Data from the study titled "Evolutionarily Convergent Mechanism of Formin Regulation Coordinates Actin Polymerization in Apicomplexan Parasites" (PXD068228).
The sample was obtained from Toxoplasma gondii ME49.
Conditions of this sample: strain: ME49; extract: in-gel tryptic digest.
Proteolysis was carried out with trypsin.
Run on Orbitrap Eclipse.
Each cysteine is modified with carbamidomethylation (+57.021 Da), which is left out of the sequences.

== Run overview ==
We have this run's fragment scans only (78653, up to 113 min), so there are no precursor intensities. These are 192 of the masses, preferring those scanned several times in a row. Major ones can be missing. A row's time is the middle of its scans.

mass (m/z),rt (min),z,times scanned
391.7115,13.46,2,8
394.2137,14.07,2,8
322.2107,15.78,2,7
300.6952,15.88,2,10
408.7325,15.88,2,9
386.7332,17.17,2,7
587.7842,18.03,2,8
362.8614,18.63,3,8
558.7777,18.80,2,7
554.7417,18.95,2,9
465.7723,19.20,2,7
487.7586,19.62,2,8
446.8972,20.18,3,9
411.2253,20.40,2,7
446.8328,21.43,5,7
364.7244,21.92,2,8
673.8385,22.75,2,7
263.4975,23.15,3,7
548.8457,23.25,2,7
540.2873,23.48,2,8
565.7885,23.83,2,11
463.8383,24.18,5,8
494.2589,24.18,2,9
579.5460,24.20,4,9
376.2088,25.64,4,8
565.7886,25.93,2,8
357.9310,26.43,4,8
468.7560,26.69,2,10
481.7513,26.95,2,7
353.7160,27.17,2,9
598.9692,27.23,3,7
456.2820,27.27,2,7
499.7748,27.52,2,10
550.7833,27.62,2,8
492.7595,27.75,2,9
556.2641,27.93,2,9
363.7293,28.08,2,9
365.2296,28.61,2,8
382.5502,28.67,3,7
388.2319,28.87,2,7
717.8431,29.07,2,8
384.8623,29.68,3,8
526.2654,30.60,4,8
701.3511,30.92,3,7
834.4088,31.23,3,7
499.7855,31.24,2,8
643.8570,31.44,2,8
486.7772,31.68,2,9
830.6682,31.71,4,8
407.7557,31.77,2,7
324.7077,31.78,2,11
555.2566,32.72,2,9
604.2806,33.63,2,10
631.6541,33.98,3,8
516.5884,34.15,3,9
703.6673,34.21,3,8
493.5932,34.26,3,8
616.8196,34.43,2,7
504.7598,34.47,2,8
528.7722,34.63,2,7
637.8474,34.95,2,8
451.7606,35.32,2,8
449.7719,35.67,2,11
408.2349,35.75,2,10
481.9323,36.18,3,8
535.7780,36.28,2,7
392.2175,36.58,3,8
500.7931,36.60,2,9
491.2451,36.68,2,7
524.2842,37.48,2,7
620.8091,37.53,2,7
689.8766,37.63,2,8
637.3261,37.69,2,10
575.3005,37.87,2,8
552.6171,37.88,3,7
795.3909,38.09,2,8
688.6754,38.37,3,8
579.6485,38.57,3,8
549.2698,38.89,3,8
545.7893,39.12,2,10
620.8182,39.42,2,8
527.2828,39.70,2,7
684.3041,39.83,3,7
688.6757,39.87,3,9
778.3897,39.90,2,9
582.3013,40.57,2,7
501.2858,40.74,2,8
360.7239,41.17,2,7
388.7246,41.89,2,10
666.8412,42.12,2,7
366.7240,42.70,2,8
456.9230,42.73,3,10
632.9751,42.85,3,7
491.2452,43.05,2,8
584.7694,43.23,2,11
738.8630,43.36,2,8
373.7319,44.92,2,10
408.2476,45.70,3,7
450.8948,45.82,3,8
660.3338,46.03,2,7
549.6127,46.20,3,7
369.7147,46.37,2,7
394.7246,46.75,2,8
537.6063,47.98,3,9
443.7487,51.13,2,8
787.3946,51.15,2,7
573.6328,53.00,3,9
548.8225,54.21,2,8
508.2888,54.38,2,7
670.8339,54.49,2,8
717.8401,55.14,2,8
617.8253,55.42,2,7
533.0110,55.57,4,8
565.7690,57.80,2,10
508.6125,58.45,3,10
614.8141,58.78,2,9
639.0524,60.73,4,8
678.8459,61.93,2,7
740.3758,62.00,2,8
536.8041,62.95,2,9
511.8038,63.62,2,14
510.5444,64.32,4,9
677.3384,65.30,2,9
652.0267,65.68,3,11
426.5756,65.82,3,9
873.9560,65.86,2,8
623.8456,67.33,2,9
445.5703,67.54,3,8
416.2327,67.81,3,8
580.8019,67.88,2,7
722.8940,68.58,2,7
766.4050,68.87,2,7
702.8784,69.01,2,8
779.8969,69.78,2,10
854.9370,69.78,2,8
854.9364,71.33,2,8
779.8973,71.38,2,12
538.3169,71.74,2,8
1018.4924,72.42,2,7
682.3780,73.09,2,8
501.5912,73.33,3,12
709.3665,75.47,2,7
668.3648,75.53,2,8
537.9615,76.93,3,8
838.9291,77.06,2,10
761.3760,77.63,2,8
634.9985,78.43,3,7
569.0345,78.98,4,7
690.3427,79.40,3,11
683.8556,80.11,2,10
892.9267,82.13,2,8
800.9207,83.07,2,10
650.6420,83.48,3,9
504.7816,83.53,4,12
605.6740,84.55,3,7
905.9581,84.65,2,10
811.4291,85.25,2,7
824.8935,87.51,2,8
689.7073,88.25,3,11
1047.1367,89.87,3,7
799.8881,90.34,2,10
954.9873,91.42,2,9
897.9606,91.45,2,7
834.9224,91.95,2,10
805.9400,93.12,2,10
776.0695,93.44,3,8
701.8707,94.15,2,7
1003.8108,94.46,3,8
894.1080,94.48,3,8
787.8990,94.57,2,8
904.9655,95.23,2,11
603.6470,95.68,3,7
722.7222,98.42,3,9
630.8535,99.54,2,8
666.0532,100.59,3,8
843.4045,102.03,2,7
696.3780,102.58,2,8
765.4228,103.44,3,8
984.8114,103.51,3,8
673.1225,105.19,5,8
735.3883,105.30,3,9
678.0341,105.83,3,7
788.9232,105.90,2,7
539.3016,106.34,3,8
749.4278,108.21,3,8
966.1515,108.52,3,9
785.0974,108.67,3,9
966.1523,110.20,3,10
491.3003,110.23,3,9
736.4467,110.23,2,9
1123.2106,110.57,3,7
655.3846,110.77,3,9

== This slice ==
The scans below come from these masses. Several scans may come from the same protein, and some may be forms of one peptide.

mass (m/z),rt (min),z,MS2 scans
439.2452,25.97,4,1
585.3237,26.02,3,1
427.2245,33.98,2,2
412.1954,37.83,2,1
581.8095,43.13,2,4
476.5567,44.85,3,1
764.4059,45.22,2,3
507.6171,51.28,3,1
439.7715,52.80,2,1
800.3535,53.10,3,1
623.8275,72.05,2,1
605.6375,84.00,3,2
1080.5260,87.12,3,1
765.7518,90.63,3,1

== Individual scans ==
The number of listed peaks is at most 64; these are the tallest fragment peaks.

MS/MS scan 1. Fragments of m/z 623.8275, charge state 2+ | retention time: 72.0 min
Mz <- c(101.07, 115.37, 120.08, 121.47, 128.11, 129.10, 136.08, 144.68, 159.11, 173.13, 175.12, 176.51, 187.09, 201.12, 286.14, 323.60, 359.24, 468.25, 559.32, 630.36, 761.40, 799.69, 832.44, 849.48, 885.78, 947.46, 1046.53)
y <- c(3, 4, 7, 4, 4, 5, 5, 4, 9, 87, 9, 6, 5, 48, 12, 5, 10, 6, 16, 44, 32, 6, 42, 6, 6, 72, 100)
Best hit: TVVDAMAAEALR [0.99]
Marked peaks: a2 = 173.13 | y1 = 175.12 | b2 = 201.12 | internal-VDA = 286.14 | y3 = 359.24 | b5-H2O = 468.25 | y5 = 559.32 | y6 = 630.36 | y7 = 761.40 | y8 = 832.44 | y9 = 947.46 | y10 = 1046.53

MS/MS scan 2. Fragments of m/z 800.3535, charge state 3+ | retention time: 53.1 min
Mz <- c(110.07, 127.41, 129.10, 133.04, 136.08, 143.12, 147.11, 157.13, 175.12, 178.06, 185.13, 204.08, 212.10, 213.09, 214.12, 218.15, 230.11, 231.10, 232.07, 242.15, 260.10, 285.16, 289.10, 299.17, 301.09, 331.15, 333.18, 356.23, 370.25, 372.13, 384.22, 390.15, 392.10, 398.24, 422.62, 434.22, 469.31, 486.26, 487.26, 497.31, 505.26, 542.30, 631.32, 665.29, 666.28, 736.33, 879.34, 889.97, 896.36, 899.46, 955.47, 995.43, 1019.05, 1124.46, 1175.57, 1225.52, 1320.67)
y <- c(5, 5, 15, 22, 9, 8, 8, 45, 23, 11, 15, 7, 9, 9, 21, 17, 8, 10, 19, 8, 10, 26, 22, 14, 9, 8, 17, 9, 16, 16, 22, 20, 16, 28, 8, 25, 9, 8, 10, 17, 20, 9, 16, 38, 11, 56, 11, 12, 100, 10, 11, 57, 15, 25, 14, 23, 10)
Best hit: AIGGVVCQTCQTEVCACATDAK [0.99]
Marked peaks: y1-H2O = 129.10 | C(cam) immonium = 133.04 | y1 = 147.11 | a2 = 157.13 | b2 = 185.13 | internal-TE-H2O = 213.09 | internal-GGV = 214.12 | y2 = 218.15 | internal-TE = 231.10 | internal-CA = 232.07 | b3 = 242.15 | internal-VC = 260.10 | internal-CQ = 289.10 | b4 = 299.17 | internal-VCA = 331.15 | y3 = 333.18 | a5 = 370.25 | internal-CQT = 390.15 | internal-CAC = 392.10 | b5 = 398.24 | y4 = 434.22 | y5-H2O = 487.26 | b6 = 497.31 | y5 = 505.26 | y6 = 665.29 | y7 = 736.33 | y8-NH3 = 879.34 | y8 = 896.36 | y9 = 995.43 | y10 = 1124.46 | y11 = 1225.52

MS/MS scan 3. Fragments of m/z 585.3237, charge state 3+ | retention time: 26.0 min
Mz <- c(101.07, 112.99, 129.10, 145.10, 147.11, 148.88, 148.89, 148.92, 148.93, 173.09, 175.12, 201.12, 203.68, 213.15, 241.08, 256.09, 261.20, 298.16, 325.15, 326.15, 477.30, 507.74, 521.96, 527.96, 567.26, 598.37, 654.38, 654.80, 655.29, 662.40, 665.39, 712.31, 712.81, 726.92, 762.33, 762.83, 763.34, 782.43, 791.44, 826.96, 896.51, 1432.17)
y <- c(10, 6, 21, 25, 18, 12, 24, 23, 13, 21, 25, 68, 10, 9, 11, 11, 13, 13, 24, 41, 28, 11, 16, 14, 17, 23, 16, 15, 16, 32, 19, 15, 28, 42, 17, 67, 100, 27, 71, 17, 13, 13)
Best hit: TAEEQNKPLRVDVVR [0.99]
Marked peaks: Q immonium = 101.07 | a2 = 145.10 | b2 = 173.09 | y1 = 175.12 | y8 2+ = 477.30 | y13 3+ = 527.96 | y10 2+ = 598.37 | y11 2+ = 662.40 | y12 2+ = 726.92 | y13-H2O 2+ = 782.43 | y13 2+ = 791.44 | y14 2+ = 826.96

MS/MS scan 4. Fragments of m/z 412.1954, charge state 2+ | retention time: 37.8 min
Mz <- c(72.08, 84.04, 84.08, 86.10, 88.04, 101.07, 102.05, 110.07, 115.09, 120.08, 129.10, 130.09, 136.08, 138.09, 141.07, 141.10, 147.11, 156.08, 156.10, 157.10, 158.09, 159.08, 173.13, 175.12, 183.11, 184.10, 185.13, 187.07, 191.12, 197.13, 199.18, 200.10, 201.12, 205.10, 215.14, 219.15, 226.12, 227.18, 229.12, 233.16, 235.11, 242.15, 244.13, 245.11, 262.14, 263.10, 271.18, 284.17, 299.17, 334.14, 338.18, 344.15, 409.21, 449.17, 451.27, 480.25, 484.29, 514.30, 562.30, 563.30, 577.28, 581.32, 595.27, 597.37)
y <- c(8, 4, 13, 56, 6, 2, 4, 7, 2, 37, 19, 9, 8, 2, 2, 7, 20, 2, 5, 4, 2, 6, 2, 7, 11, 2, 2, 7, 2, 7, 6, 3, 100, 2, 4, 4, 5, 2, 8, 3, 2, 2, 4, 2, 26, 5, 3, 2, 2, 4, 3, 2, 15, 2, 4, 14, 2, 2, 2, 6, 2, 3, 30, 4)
Best hit: DLDAFDK [0.99]
Marked peaks: K-NH3 immonium = 84.08 | L/I immonium = 86.10 | a1 = 88.04 | F immonium = 120.08 | y1-H2O = 129.10 | y1-NH3 = 130.09 | y1 = 147.11 | internal-DA-CO = 159.08 | internal-DA = 187.07 | a2 = 201.12 | b2 = 229.12 | internal-FD-CO = 235.11 | y2-H2O = 244.13 | y2-NH3 = 245.11 | y2 = 262.14 | internal-FD = 263.10 | internal-DAF = 334.14 | b3 = 344.15 | y3 = 409.21 | internal-DAFD = 449.17 | y4 = 480.25 | y5 = 595.27

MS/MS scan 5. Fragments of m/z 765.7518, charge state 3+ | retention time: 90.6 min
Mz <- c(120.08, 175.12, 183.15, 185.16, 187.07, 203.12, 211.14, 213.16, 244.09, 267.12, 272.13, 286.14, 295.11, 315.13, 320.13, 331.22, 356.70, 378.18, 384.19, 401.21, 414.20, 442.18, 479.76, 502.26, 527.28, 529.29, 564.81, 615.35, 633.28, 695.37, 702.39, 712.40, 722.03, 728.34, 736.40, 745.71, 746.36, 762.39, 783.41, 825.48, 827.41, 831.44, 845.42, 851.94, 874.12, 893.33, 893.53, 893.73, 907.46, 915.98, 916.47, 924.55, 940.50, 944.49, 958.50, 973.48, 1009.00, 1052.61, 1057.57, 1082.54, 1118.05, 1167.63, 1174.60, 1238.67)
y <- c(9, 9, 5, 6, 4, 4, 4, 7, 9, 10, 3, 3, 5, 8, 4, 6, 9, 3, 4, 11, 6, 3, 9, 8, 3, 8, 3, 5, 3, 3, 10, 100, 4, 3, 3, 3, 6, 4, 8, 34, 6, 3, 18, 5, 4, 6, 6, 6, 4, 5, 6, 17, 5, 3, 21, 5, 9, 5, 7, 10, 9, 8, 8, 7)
Best hit: VLAQCSSVLVADQVIPLTPER [0.99]
Marked peaks: y1 = 175.12 | internal-IP-CO = 183.15 | a2 = 185.16 | internal-AD = 187.07 | internal-IP = 211.14 | b2 = 213.16 | internal-DQ = 244.09 | internal-VAD = 286.14 | internal-ADQ = 315.13 | y6 2+ = 356.70 | y3-NH3 = 384.19 | y3 = 401.21 | y4 = 502.26 | y5 = 615.35 | y6-NH3 = 695.37 | y6 = 712.40 | b7-H2O = 728.34 | y7 = 825.48 | b8-H2O = 827.41 | b8 = 845.42 | y8 = 924.55 | b9-H2O = 940.50 | b9 = 958.50 | y9 = 1052.61 | b10 = 1057.57 | y10 = 1167.63 | y11 = 1238.67

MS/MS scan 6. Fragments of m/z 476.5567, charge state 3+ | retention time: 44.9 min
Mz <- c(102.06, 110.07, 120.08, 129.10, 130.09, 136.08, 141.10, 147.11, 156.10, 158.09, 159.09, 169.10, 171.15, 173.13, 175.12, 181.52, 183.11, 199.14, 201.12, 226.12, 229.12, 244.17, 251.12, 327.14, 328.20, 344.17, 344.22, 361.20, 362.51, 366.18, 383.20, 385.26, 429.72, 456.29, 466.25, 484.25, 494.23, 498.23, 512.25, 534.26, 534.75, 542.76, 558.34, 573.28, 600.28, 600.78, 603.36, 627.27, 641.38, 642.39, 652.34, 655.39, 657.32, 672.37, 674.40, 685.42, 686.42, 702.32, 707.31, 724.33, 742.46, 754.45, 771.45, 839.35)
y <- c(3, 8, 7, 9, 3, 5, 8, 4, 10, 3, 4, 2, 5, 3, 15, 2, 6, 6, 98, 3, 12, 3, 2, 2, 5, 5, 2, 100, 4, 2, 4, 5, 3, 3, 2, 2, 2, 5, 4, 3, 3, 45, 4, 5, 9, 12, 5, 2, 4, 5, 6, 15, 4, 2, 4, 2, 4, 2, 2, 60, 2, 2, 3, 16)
Best hit: DIDPEREPDWR [0.99]
Marked peaks: E immonium = 102.06 | y1-NH3 = 158.09 | W immonium = 159.09 | y1 = 175.12 | a2 = 201.12 | b2 = 229.12 | y2-NH3 = 344.17 | y2 = 361.20 | internal-PER = 383.20 | y6 2+ = 429.72 | y7 2+ = 494.23 | internal-DPER = 498.23 | internal-PERE = 512.25 | y8 2+ = 542.76 | y4 = 573.28 | y9 2+ = 600.28 | y9 2+ iso1 = 600.78 | b10 2+ = 627.27 | y5 = 702.32 | internal-PEREPD = 724.33

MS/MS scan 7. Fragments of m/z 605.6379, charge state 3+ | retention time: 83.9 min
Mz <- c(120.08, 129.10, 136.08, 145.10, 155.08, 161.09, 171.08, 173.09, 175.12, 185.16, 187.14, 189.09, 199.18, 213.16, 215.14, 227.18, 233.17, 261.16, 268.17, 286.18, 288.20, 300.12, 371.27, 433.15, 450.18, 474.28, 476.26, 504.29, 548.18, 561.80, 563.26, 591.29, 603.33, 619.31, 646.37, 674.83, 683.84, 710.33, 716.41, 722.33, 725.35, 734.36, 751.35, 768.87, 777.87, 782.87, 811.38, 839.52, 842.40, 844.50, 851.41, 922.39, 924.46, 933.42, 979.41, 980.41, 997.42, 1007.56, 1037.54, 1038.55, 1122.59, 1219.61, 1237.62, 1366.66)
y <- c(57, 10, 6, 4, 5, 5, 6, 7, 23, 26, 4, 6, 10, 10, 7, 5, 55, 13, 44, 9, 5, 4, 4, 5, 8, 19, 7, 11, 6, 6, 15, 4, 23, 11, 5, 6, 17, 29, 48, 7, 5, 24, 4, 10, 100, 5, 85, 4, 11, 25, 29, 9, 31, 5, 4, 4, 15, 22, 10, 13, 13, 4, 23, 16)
Best hit: LFSTEDDYKLEWLR [0.99]
Marked peaks: F immonium = 120.08 | Y immonium = 136.08 | internal-ST-CO = 161.09 | internal-ST-H2O = 171.08 | y1 = 175.12 | internal-ST = 189.09 | a2 = 233.17 | b2 = 261.16 | y2 = 288.20 | internal-STED = 433.15 | y3 = 474.28 | y7 2+ = 504.29 | y8 2+ = 561.80 | y4 = 603.33 | y9 2+ = 619.31 | y10-H2O 2+ = 674.83 | y10 2+ = 683.84 | y5 = 716.41 | y11-H2O 2+ = 725.35 | y11 2+ = 734.36 | y12-H2O 2+ = 768.87 | y12 2+ = 777.87 | y13-H2O 2+ = 842.40 | y6 = 844.50 | y13 2+ = 851.41 | y7 = 1007.56 | y8 = 1122.59 | y9-H2O = 1219.61 | y9 = 1237.62 | y10 = 1366.66

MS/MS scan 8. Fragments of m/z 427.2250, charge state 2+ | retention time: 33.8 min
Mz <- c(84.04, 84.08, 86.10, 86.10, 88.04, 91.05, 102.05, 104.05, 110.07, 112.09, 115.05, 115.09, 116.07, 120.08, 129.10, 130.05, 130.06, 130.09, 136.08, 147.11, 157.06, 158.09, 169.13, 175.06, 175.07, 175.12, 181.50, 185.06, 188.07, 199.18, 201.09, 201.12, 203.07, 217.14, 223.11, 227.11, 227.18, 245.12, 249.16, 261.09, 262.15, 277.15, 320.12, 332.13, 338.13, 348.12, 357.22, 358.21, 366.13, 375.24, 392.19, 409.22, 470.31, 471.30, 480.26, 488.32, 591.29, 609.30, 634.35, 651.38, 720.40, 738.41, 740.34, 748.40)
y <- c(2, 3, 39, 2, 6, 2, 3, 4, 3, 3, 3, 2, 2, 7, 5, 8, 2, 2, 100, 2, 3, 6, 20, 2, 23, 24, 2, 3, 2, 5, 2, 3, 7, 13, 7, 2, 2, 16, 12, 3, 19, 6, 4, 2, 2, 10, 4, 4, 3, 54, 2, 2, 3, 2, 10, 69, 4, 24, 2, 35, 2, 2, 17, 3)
Best hit: DSYLISR [0.99]
Marked peaks: L/I immonium = 86.10 | a1 = 88.04 | R-NH3 immonium = 112.09 | Y immonium = 136.08 | y1-NH3 = 158.09 | a2 = 175.07 | y1 = 175.12 | b2-H2O = 185.06 | internal-LI-CO = 199.18 | internal-IS = 201.12 | b2 = 203.07 | internal-LI = 227.18 | y2-NH3 = 245.12 | internal-YL-CO = 249.16 | y2 = 262.15 | internal-YL = 277.15 | a3 = 338.13 | b3-H2O = 348.12 | y3-H2O = 357.22 | y3-NH3 = 358.21 | b3 = 366.13 | y3 = 375.24 | y4-H2O = 470.31 | y4-NH3 = 471.30 | y4 = 488.32 | y5 = 651.38 | y6-H2O = 720.40 | y6 = 738.41

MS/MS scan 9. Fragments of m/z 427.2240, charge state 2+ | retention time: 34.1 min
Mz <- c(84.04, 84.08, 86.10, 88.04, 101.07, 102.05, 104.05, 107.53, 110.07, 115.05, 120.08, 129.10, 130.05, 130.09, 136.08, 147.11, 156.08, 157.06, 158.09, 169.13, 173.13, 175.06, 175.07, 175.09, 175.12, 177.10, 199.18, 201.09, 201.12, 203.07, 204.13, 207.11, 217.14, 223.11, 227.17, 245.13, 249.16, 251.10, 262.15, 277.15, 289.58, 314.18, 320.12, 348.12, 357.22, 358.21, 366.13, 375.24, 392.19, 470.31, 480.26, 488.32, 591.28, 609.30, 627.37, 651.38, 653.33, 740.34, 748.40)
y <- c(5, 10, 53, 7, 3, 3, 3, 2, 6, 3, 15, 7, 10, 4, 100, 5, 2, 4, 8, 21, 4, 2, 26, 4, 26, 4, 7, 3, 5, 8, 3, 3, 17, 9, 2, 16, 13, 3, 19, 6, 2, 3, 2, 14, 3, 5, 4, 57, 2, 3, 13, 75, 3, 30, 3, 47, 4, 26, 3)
Same precursor as scan 8 and at about the same time. Shared peaks include scan 8's b2, b3, y1, y2, y3, y4 and y5.
Best hit: DSYLISR [0.99]
Marked peaks: L/I immonium = 86.10 | a1 = 88.04 | Y immonium = 136.08 | y1-NH3 = 158.09 | internal-IS-CO = 173.13 | a2 = 175.07 | y1 = 175.12 | internal-LI-CO = 199.18 | internal-IS = 201.12 | b2 = 203.07 | internal-SY-CO = 223.11 | internal-LI = 227.17 | y2-NH3 = 245.13 | internal-YL-CO = 249.16 | internal-SY = 251.10 | y2 = 262.15 | internal-YL = 277.15 | b3-H2O = 348.12 | y3-H2O = 357.22 | y3-NH3 = 358.21 | b3 = 366.13 | y3 = 375.24 | y4-H2O = 470.31 | y4 = 488.32 | y5 = 651.38

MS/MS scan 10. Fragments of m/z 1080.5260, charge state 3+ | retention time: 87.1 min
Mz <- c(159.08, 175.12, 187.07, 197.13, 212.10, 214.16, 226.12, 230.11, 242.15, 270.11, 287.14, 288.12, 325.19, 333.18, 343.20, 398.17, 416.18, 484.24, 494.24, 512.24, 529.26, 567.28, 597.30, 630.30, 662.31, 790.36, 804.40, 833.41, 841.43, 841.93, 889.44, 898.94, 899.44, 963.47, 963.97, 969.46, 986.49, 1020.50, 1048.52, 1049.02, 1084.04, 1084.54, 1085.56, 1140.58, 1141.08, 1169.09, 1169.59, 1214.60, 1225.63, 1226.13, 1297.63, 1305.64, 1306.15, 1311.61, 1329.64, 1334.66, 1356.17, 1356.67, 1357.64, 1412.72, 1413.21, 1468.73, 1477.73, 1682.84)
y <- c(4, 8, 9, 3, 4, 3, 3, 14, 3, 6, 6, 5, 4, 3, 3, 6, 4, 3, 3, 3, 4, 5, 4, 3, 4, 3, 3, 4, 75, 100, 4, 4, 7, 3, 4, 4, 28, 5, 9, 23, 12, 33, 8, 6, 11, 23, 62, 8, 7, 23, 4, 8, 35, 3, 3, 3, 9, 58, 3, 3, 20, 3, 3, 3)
Best hit: GETQLTCLGIAGIEDPVRDEVPGAVAQCQR [0.90]
Marked peaks: a2 = 159.08 | y1 = 175.12 | b2 = 187.07 | internal-PGA = 226.12 | internal-GIA = 242.15 | b3-H2O = 270.11 | b3 = 288.12 | internal-VPGA = 325.19 | internal-TQL = 343.20 | b4-H2O = 398.17 | b4 = 416.18 | b5-NH3 = 512.24 | b5 = 529.26 | internal-PVRDE = 597.30 | b6 = 630.30 | y5 = 662.31 | y15 2+ = 841.43 | y15 2+ iso1 = 841.93 | y8 = 889.44 | y16 2+ = 898.94 | y16 2+ iso1 = 899.44 | y17 2+ = 963.47 | y17 2+ iso1 = 963.97 | y9-NH3 = 969.46 | y9 = 986.49 | y19 2+ = 1048.52 | y20 2+ = 1084.04 | y10 = 1085.56 | y21 2+ = 1140.58 | y21 2+ iso1 = 1141.08 | y22 2+ = 1169.09 | y22 2+ iso1 = 1169.59 | y11 = 1214.60 | y23 2+ = 1225.63 | b13-NH3 = 1297.63 | y24 2+ = 1305.64 | y12-H2O = 1311.61 | y12 = 1329.64 | y25 2+ = 1356.17 | y26 2+ = 1412.72

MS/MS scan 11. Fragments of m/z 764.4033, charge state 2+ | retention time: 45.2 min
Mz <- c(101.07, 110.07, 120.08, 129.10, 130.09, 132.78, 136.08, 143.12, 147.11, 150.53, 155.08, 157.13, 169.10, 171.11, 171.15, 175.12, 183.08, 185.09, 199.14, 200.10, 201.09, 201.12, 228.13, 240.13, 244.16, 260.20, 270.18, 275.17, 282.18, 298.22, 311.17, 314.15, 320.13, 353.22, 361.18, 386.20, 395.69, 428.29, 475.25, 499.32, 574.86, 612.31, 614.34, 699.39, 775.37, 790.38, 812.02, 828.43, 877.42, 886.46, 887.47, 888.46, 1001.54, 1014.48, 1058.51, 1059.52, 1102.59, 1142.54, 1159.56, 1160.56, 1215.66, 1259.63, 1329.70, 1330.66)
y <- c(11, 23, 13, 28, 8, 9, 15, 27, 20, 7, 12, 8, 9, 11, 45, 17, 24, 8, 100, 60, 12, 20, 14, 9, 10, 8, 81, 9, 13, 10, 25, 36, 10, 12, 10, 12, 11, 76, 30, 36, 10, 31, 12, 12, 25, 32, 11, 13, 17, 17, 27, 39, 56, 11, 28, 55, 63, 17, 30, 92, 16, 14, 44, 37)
Best hit: VVAVTGDGTNDAPALK [0.99]
Marked peaks: y1-H2O = 129.10 | y1-NH3 = 130.09 | y1 = 147.11 | a2 = 171.15 | b2 = 199.14 | internal-APA = 240.13 | y2 = 260.20 | b3 = 270.18 | internal-PAL = 282.18 | internal-APAL = 353.22 | y4 = 428.29 | y5 = 499.32 | y9 = 886.46 | y11 = 1058.51 | y12-NH3 = 1142.54 | y12 = 1159.56

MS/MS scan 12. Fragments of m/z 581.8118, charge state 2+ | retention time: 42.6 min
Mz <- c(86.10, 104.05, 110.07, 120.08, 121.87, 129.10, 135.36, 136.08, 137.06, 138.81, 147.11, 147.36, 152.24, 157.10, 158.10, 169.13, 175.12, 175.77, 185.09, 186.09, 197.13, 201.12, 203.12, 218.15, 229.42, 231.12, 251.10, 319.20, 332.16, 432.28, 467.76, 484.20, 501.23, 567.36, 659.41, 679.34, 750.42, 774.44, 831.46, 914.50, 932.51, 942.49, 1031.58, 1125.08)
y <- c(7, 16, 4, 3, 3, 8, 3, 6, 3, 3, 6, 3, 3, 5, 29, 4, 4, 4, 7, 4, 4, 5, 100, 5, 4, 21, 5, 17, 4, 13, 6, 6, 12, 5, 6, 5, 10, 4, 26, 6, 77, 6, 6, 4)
Best hit: MVTGDNIITAK [0.99]
Marked peaks: L/I immonium = 86.10 | M immonium = 104.05 | y1-H2O = 129.10 | y1 = 147.11 | y2-NH3 = 201.12 | a2 = 203.12 | y2 = 218.15 | b2 = 231.12 | y3 = 319.20 | b3 = 332.16 | y4 = 432.28 | y6 = 659.41 | y7 = 774.44 | y8 = 831.46 | y9-H2O = 914.50 | y9 = 932.51 | y10 = 1031.58

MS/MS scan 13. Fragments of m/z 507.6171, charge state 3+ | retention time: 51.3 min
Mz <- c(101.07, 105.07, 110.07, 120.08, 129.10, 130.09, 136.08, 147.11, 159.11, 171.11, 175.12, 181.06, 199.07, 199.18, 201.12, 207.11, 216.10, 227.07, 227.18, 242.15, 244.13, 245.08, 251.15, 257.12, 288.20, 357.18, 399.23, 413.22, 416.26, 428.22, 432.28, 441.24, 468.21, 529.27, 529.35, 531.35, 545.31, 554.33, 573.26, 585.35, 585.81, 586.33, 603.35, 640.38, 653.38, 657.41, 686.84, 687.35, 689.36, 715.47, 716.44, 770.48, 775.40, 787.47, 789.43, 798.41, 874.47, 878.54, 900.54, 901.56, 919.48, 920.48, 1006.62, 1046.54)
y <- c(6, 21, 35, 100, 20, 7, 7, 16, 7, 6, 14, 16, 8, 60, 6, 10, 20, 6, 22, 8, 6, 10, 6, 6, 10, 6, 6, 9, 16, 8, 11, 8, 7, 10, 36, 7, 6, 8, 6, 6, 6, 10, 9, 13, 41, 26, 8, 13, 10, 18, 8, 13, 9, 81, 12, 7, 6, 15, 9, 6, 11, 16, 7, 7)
Best hit: SQPSDKYALVTALK [0.99]
Marked peaks: Q immonium = 101.07 | y1-H2O = 129.10 | y1-NH3 = 130.09 | Y immonium = 136.08 | y1 = 147.11 | b2-NH3 = 199.07 | b2 = 216.10 | y4 = 432.28 | y5 = 531.35 | y12 2+ = 653.38 | y7 = 715.47 | y8 = 878.54 | y9 = 1006.62

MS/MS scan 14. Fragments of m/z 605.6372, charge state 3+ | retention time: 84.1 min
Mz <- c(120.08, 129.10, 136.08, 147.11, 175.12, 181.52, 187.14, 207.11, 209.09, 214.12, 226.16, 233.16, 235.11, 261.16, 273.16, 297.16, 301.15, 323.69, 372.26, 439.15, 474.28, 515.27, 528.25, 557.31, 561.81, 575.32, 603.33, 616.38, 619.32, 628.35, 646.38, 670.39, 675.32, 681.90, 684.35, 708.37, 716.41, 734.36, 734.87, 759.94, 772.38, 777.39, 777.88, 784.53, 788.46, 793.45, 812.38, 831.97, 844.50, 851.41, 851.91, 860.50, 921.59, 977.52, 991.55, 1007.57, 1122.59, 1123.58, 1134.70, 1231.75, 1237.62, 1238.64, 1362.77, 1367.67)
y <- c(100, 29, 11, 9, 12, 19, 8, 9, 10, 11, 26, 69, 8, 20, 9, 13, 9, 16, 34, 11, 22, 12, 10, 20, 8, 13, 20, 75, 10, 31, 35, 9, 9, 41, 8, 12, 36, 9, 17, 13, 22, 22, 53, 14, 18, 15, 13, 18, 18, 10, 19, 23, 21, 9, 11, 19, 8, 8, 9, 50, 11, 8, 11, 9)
The same precursor as scan 7 and at about the same time. Recurring here: scan 7's y7, y8, y8 2+, y9, y9 2+, y11 2+, y12 2+ and y13 2+.
Best hit: LFSTEDDYKLEWLR [0.99]
Marked peaks: F immonium = 120.08 | Y immonium = 136.08 | y1 = 175.12 | a2 = 233.16 | b2 = 261.16 | y3 = 474.28 | internal-KLEW = 557.31 | y8 2+ = 561.81 | y4 = 603.33 | y9 2+ = 619.32 | y10-NH3 2+ = 675.32 | y5 = 716.41 | y11 2+ = 734.36 | y12 2+ = 777.88 | b13-NH3 2+ = 812.38 | y6 = 844.50 | y13 2+ = 851.41 | y13 2+ iso1 = 851.91 | y7 = 1007.57 | y8 = 1122.59 | y8 iso1 = 1123.58 | y9 = 1237.62
Likely also present: FLGGVTIASGGVMPNVHSVLLPKK (4+), giving y1 = 147.11 | y3 = 372.26 | b6 = 575.32 | y7 = 784.53 | y8 = 921.59 | y10 = 1134.70 | y11 = 1231.75

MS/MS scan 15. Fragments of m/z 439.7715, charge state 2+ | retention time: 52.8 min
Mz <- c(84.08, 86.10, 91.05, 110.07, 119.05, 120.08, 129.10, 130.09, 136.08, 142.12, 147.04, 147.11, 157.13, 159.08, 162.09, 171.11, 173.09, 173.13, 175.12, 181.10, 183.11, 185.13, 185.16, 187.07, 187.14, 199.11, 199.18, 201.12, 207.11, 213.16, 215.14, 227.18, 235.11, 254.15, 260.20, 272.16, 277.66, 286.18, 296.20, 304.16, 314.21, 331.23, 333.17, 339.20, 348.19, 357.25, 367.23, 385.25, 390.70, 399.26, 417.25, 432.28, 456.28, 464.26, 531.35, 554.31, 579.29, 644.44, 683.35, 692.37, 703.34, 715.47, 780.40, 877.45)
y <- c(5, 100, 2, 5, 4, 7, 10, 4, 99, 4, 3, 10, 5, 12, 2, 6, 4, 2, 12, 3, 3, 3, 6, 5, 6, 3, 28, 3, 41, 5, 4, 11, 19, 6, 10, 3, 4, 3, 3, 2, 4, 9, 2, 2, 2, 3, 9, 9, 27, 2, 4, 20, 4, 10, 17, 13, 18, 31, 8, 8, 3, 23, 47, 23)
Against scan 13, the neutral mass is about 642.30 Da lighter. The peaks in common include scan 13's y1, y4, y5 and y7.
Best hit: YALVTALK [0.99]
Marked peaks: K-NH3 immonium = 84.08 | L/I immonium = 86.10 | y1-H2O = 129.10 | y1-NH3 = 130.09 | Y immonium = 136.08 | y1 = 147.11 | internal-AL-CO = 157.13 | internal-TA = 173.09 | internal-VT-CO = 173.13 | internal-VT-H2O = 183.11 | internal-AL = 185.13 | internal-LV-CO = 185.16 | internal-VT = 201.12 | a2 = 207.11 | internal-LV = 213.16 | b2 = 235.11 | internal-VTA-H2O = 254.15 | y2 = 260.20 | internal-VTA = 272.16 | internal-TAL = 286.18 | y3-NH3 = 314.21 | y3 = 331.23 | b3 = 348.19 | internal-ALVT = 385.25 | y4 = 432.28 | y5 = 531.35 | y6 = 644.44 | y7 = 715.47

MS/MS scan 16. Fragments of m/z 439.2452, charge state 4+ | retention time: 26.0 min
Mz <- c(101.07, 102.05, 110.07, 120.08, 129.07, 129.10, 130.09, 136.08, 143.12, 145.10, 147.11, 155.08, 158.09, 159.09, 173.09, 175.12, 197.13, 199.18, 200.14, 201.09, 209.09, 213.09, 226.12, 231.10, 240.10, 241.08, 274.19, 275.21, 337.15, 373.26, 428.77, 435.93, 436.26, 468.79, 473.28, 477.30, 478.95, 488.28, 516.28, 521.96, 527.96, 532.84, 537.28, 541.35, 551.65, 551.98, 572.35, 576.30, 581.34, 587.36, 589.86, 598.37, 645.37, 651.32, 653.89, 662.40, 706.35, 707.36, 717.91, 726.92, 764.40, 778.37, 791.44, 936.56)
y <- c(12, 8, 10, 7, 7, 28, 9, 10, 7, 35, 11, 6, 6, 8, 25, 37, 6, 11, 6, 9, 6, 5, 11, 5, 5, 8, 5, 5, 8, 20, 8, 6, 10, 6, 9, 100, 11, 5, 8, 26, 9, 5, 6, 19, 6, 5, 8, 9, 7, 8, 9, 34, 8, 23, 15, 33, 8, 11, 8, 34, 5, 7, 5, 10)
The same neutral mass as scan 3, in a different charge state and at about the same time. The peaks in common include scan 3's b2, y1, y8 2+, y10 2+, y11 2+, y12 2+, y13 2+ and y13 3+.
Best hit: TAEEQNKPLRVDVVR [0.99]
Marked peaks: Q immonium = 101.07 | E immonium = 102.05 | a2 = 145.10 | b2-H2O = 155.08 | y1-NH3 = 158.09 | b2 = 173.09 | y1 = 175.12 | internal-AE = 201.09 | y2 = 274.19 | y3 = 373.26 | y7 2+ = 428.77 | y8-NH3 2+ = 468.79 | y8 2+ = 477.30 | y4 = 488.28 | y13 3+ = 527.96 | y9-NH3 2+ = 532.84 | y9 2+ = 541.35 | y14 3+ = 551.65 | internal-PLRVD = 581.34 | y5 = 587.36 | y10-NH3 2+ = 589.86 | y10 2+ = 598.37 | y11-NH3 2+ = 653.89 | y11 2+ = 662.40 | y12-H2O 2+ = 717.91 | y12 2+ = 726.92 | y13 2+ = 791.44 | y8-NH3 = 936.56

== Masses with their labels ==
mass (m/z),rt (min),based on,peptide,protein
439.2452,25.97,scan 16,TAEEQNKPLRVDVVR,PMCAA1
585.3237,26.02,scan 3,TAEEQNKPLRVDVVR,PMCAA1
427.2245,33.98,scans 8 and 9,DSYLISR,PMCAA1
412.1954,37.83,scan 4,DLDAFDK,PMCAA1
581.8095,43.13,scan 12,MVTGDNIITAK,PMCAA1
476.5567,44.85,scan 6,DIDPEREPDWR,PMCAA1
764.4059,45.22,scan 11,VVAVTGDGTNDAPALK,PMCAA1
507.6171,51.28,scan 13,SQPSDKYALVTALK,PMCAA1
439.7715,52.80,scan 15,YALVTALK,PMCAA1
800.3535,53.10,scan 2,AIGGVVCQTCQTEVCACATDAK,PMCAA1
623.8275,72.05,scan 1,TVVDAMAAEALR,PMCAA1
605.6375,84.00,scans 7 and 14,LFSTEDDYKLEWLR,PMCAA1
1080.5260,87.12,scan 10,GETQLTCLGIAGIEDPVRDEVPGAVAQCQR,PMCAA1
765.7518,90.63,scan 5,VLAQCSSVLVADQVIPLTPER,PMCAA1

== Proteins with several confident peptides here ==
- Scans 1, 2, 3, 4, 5, 6, 7, 8, 9, 10, 11, 12, 13, 14, 15 and 16: 13 peptides of P-type Cu(+) transporter (PMCAA1, A0A125YSP6). These scans cover residues 1164-1184, 1191-1202, 1210-1220, 1233-1262, 1269-1279, 1305-1348, 1359-1372, 1377-1392, 1506-1512 and 1582-1595 of its 1822 residues.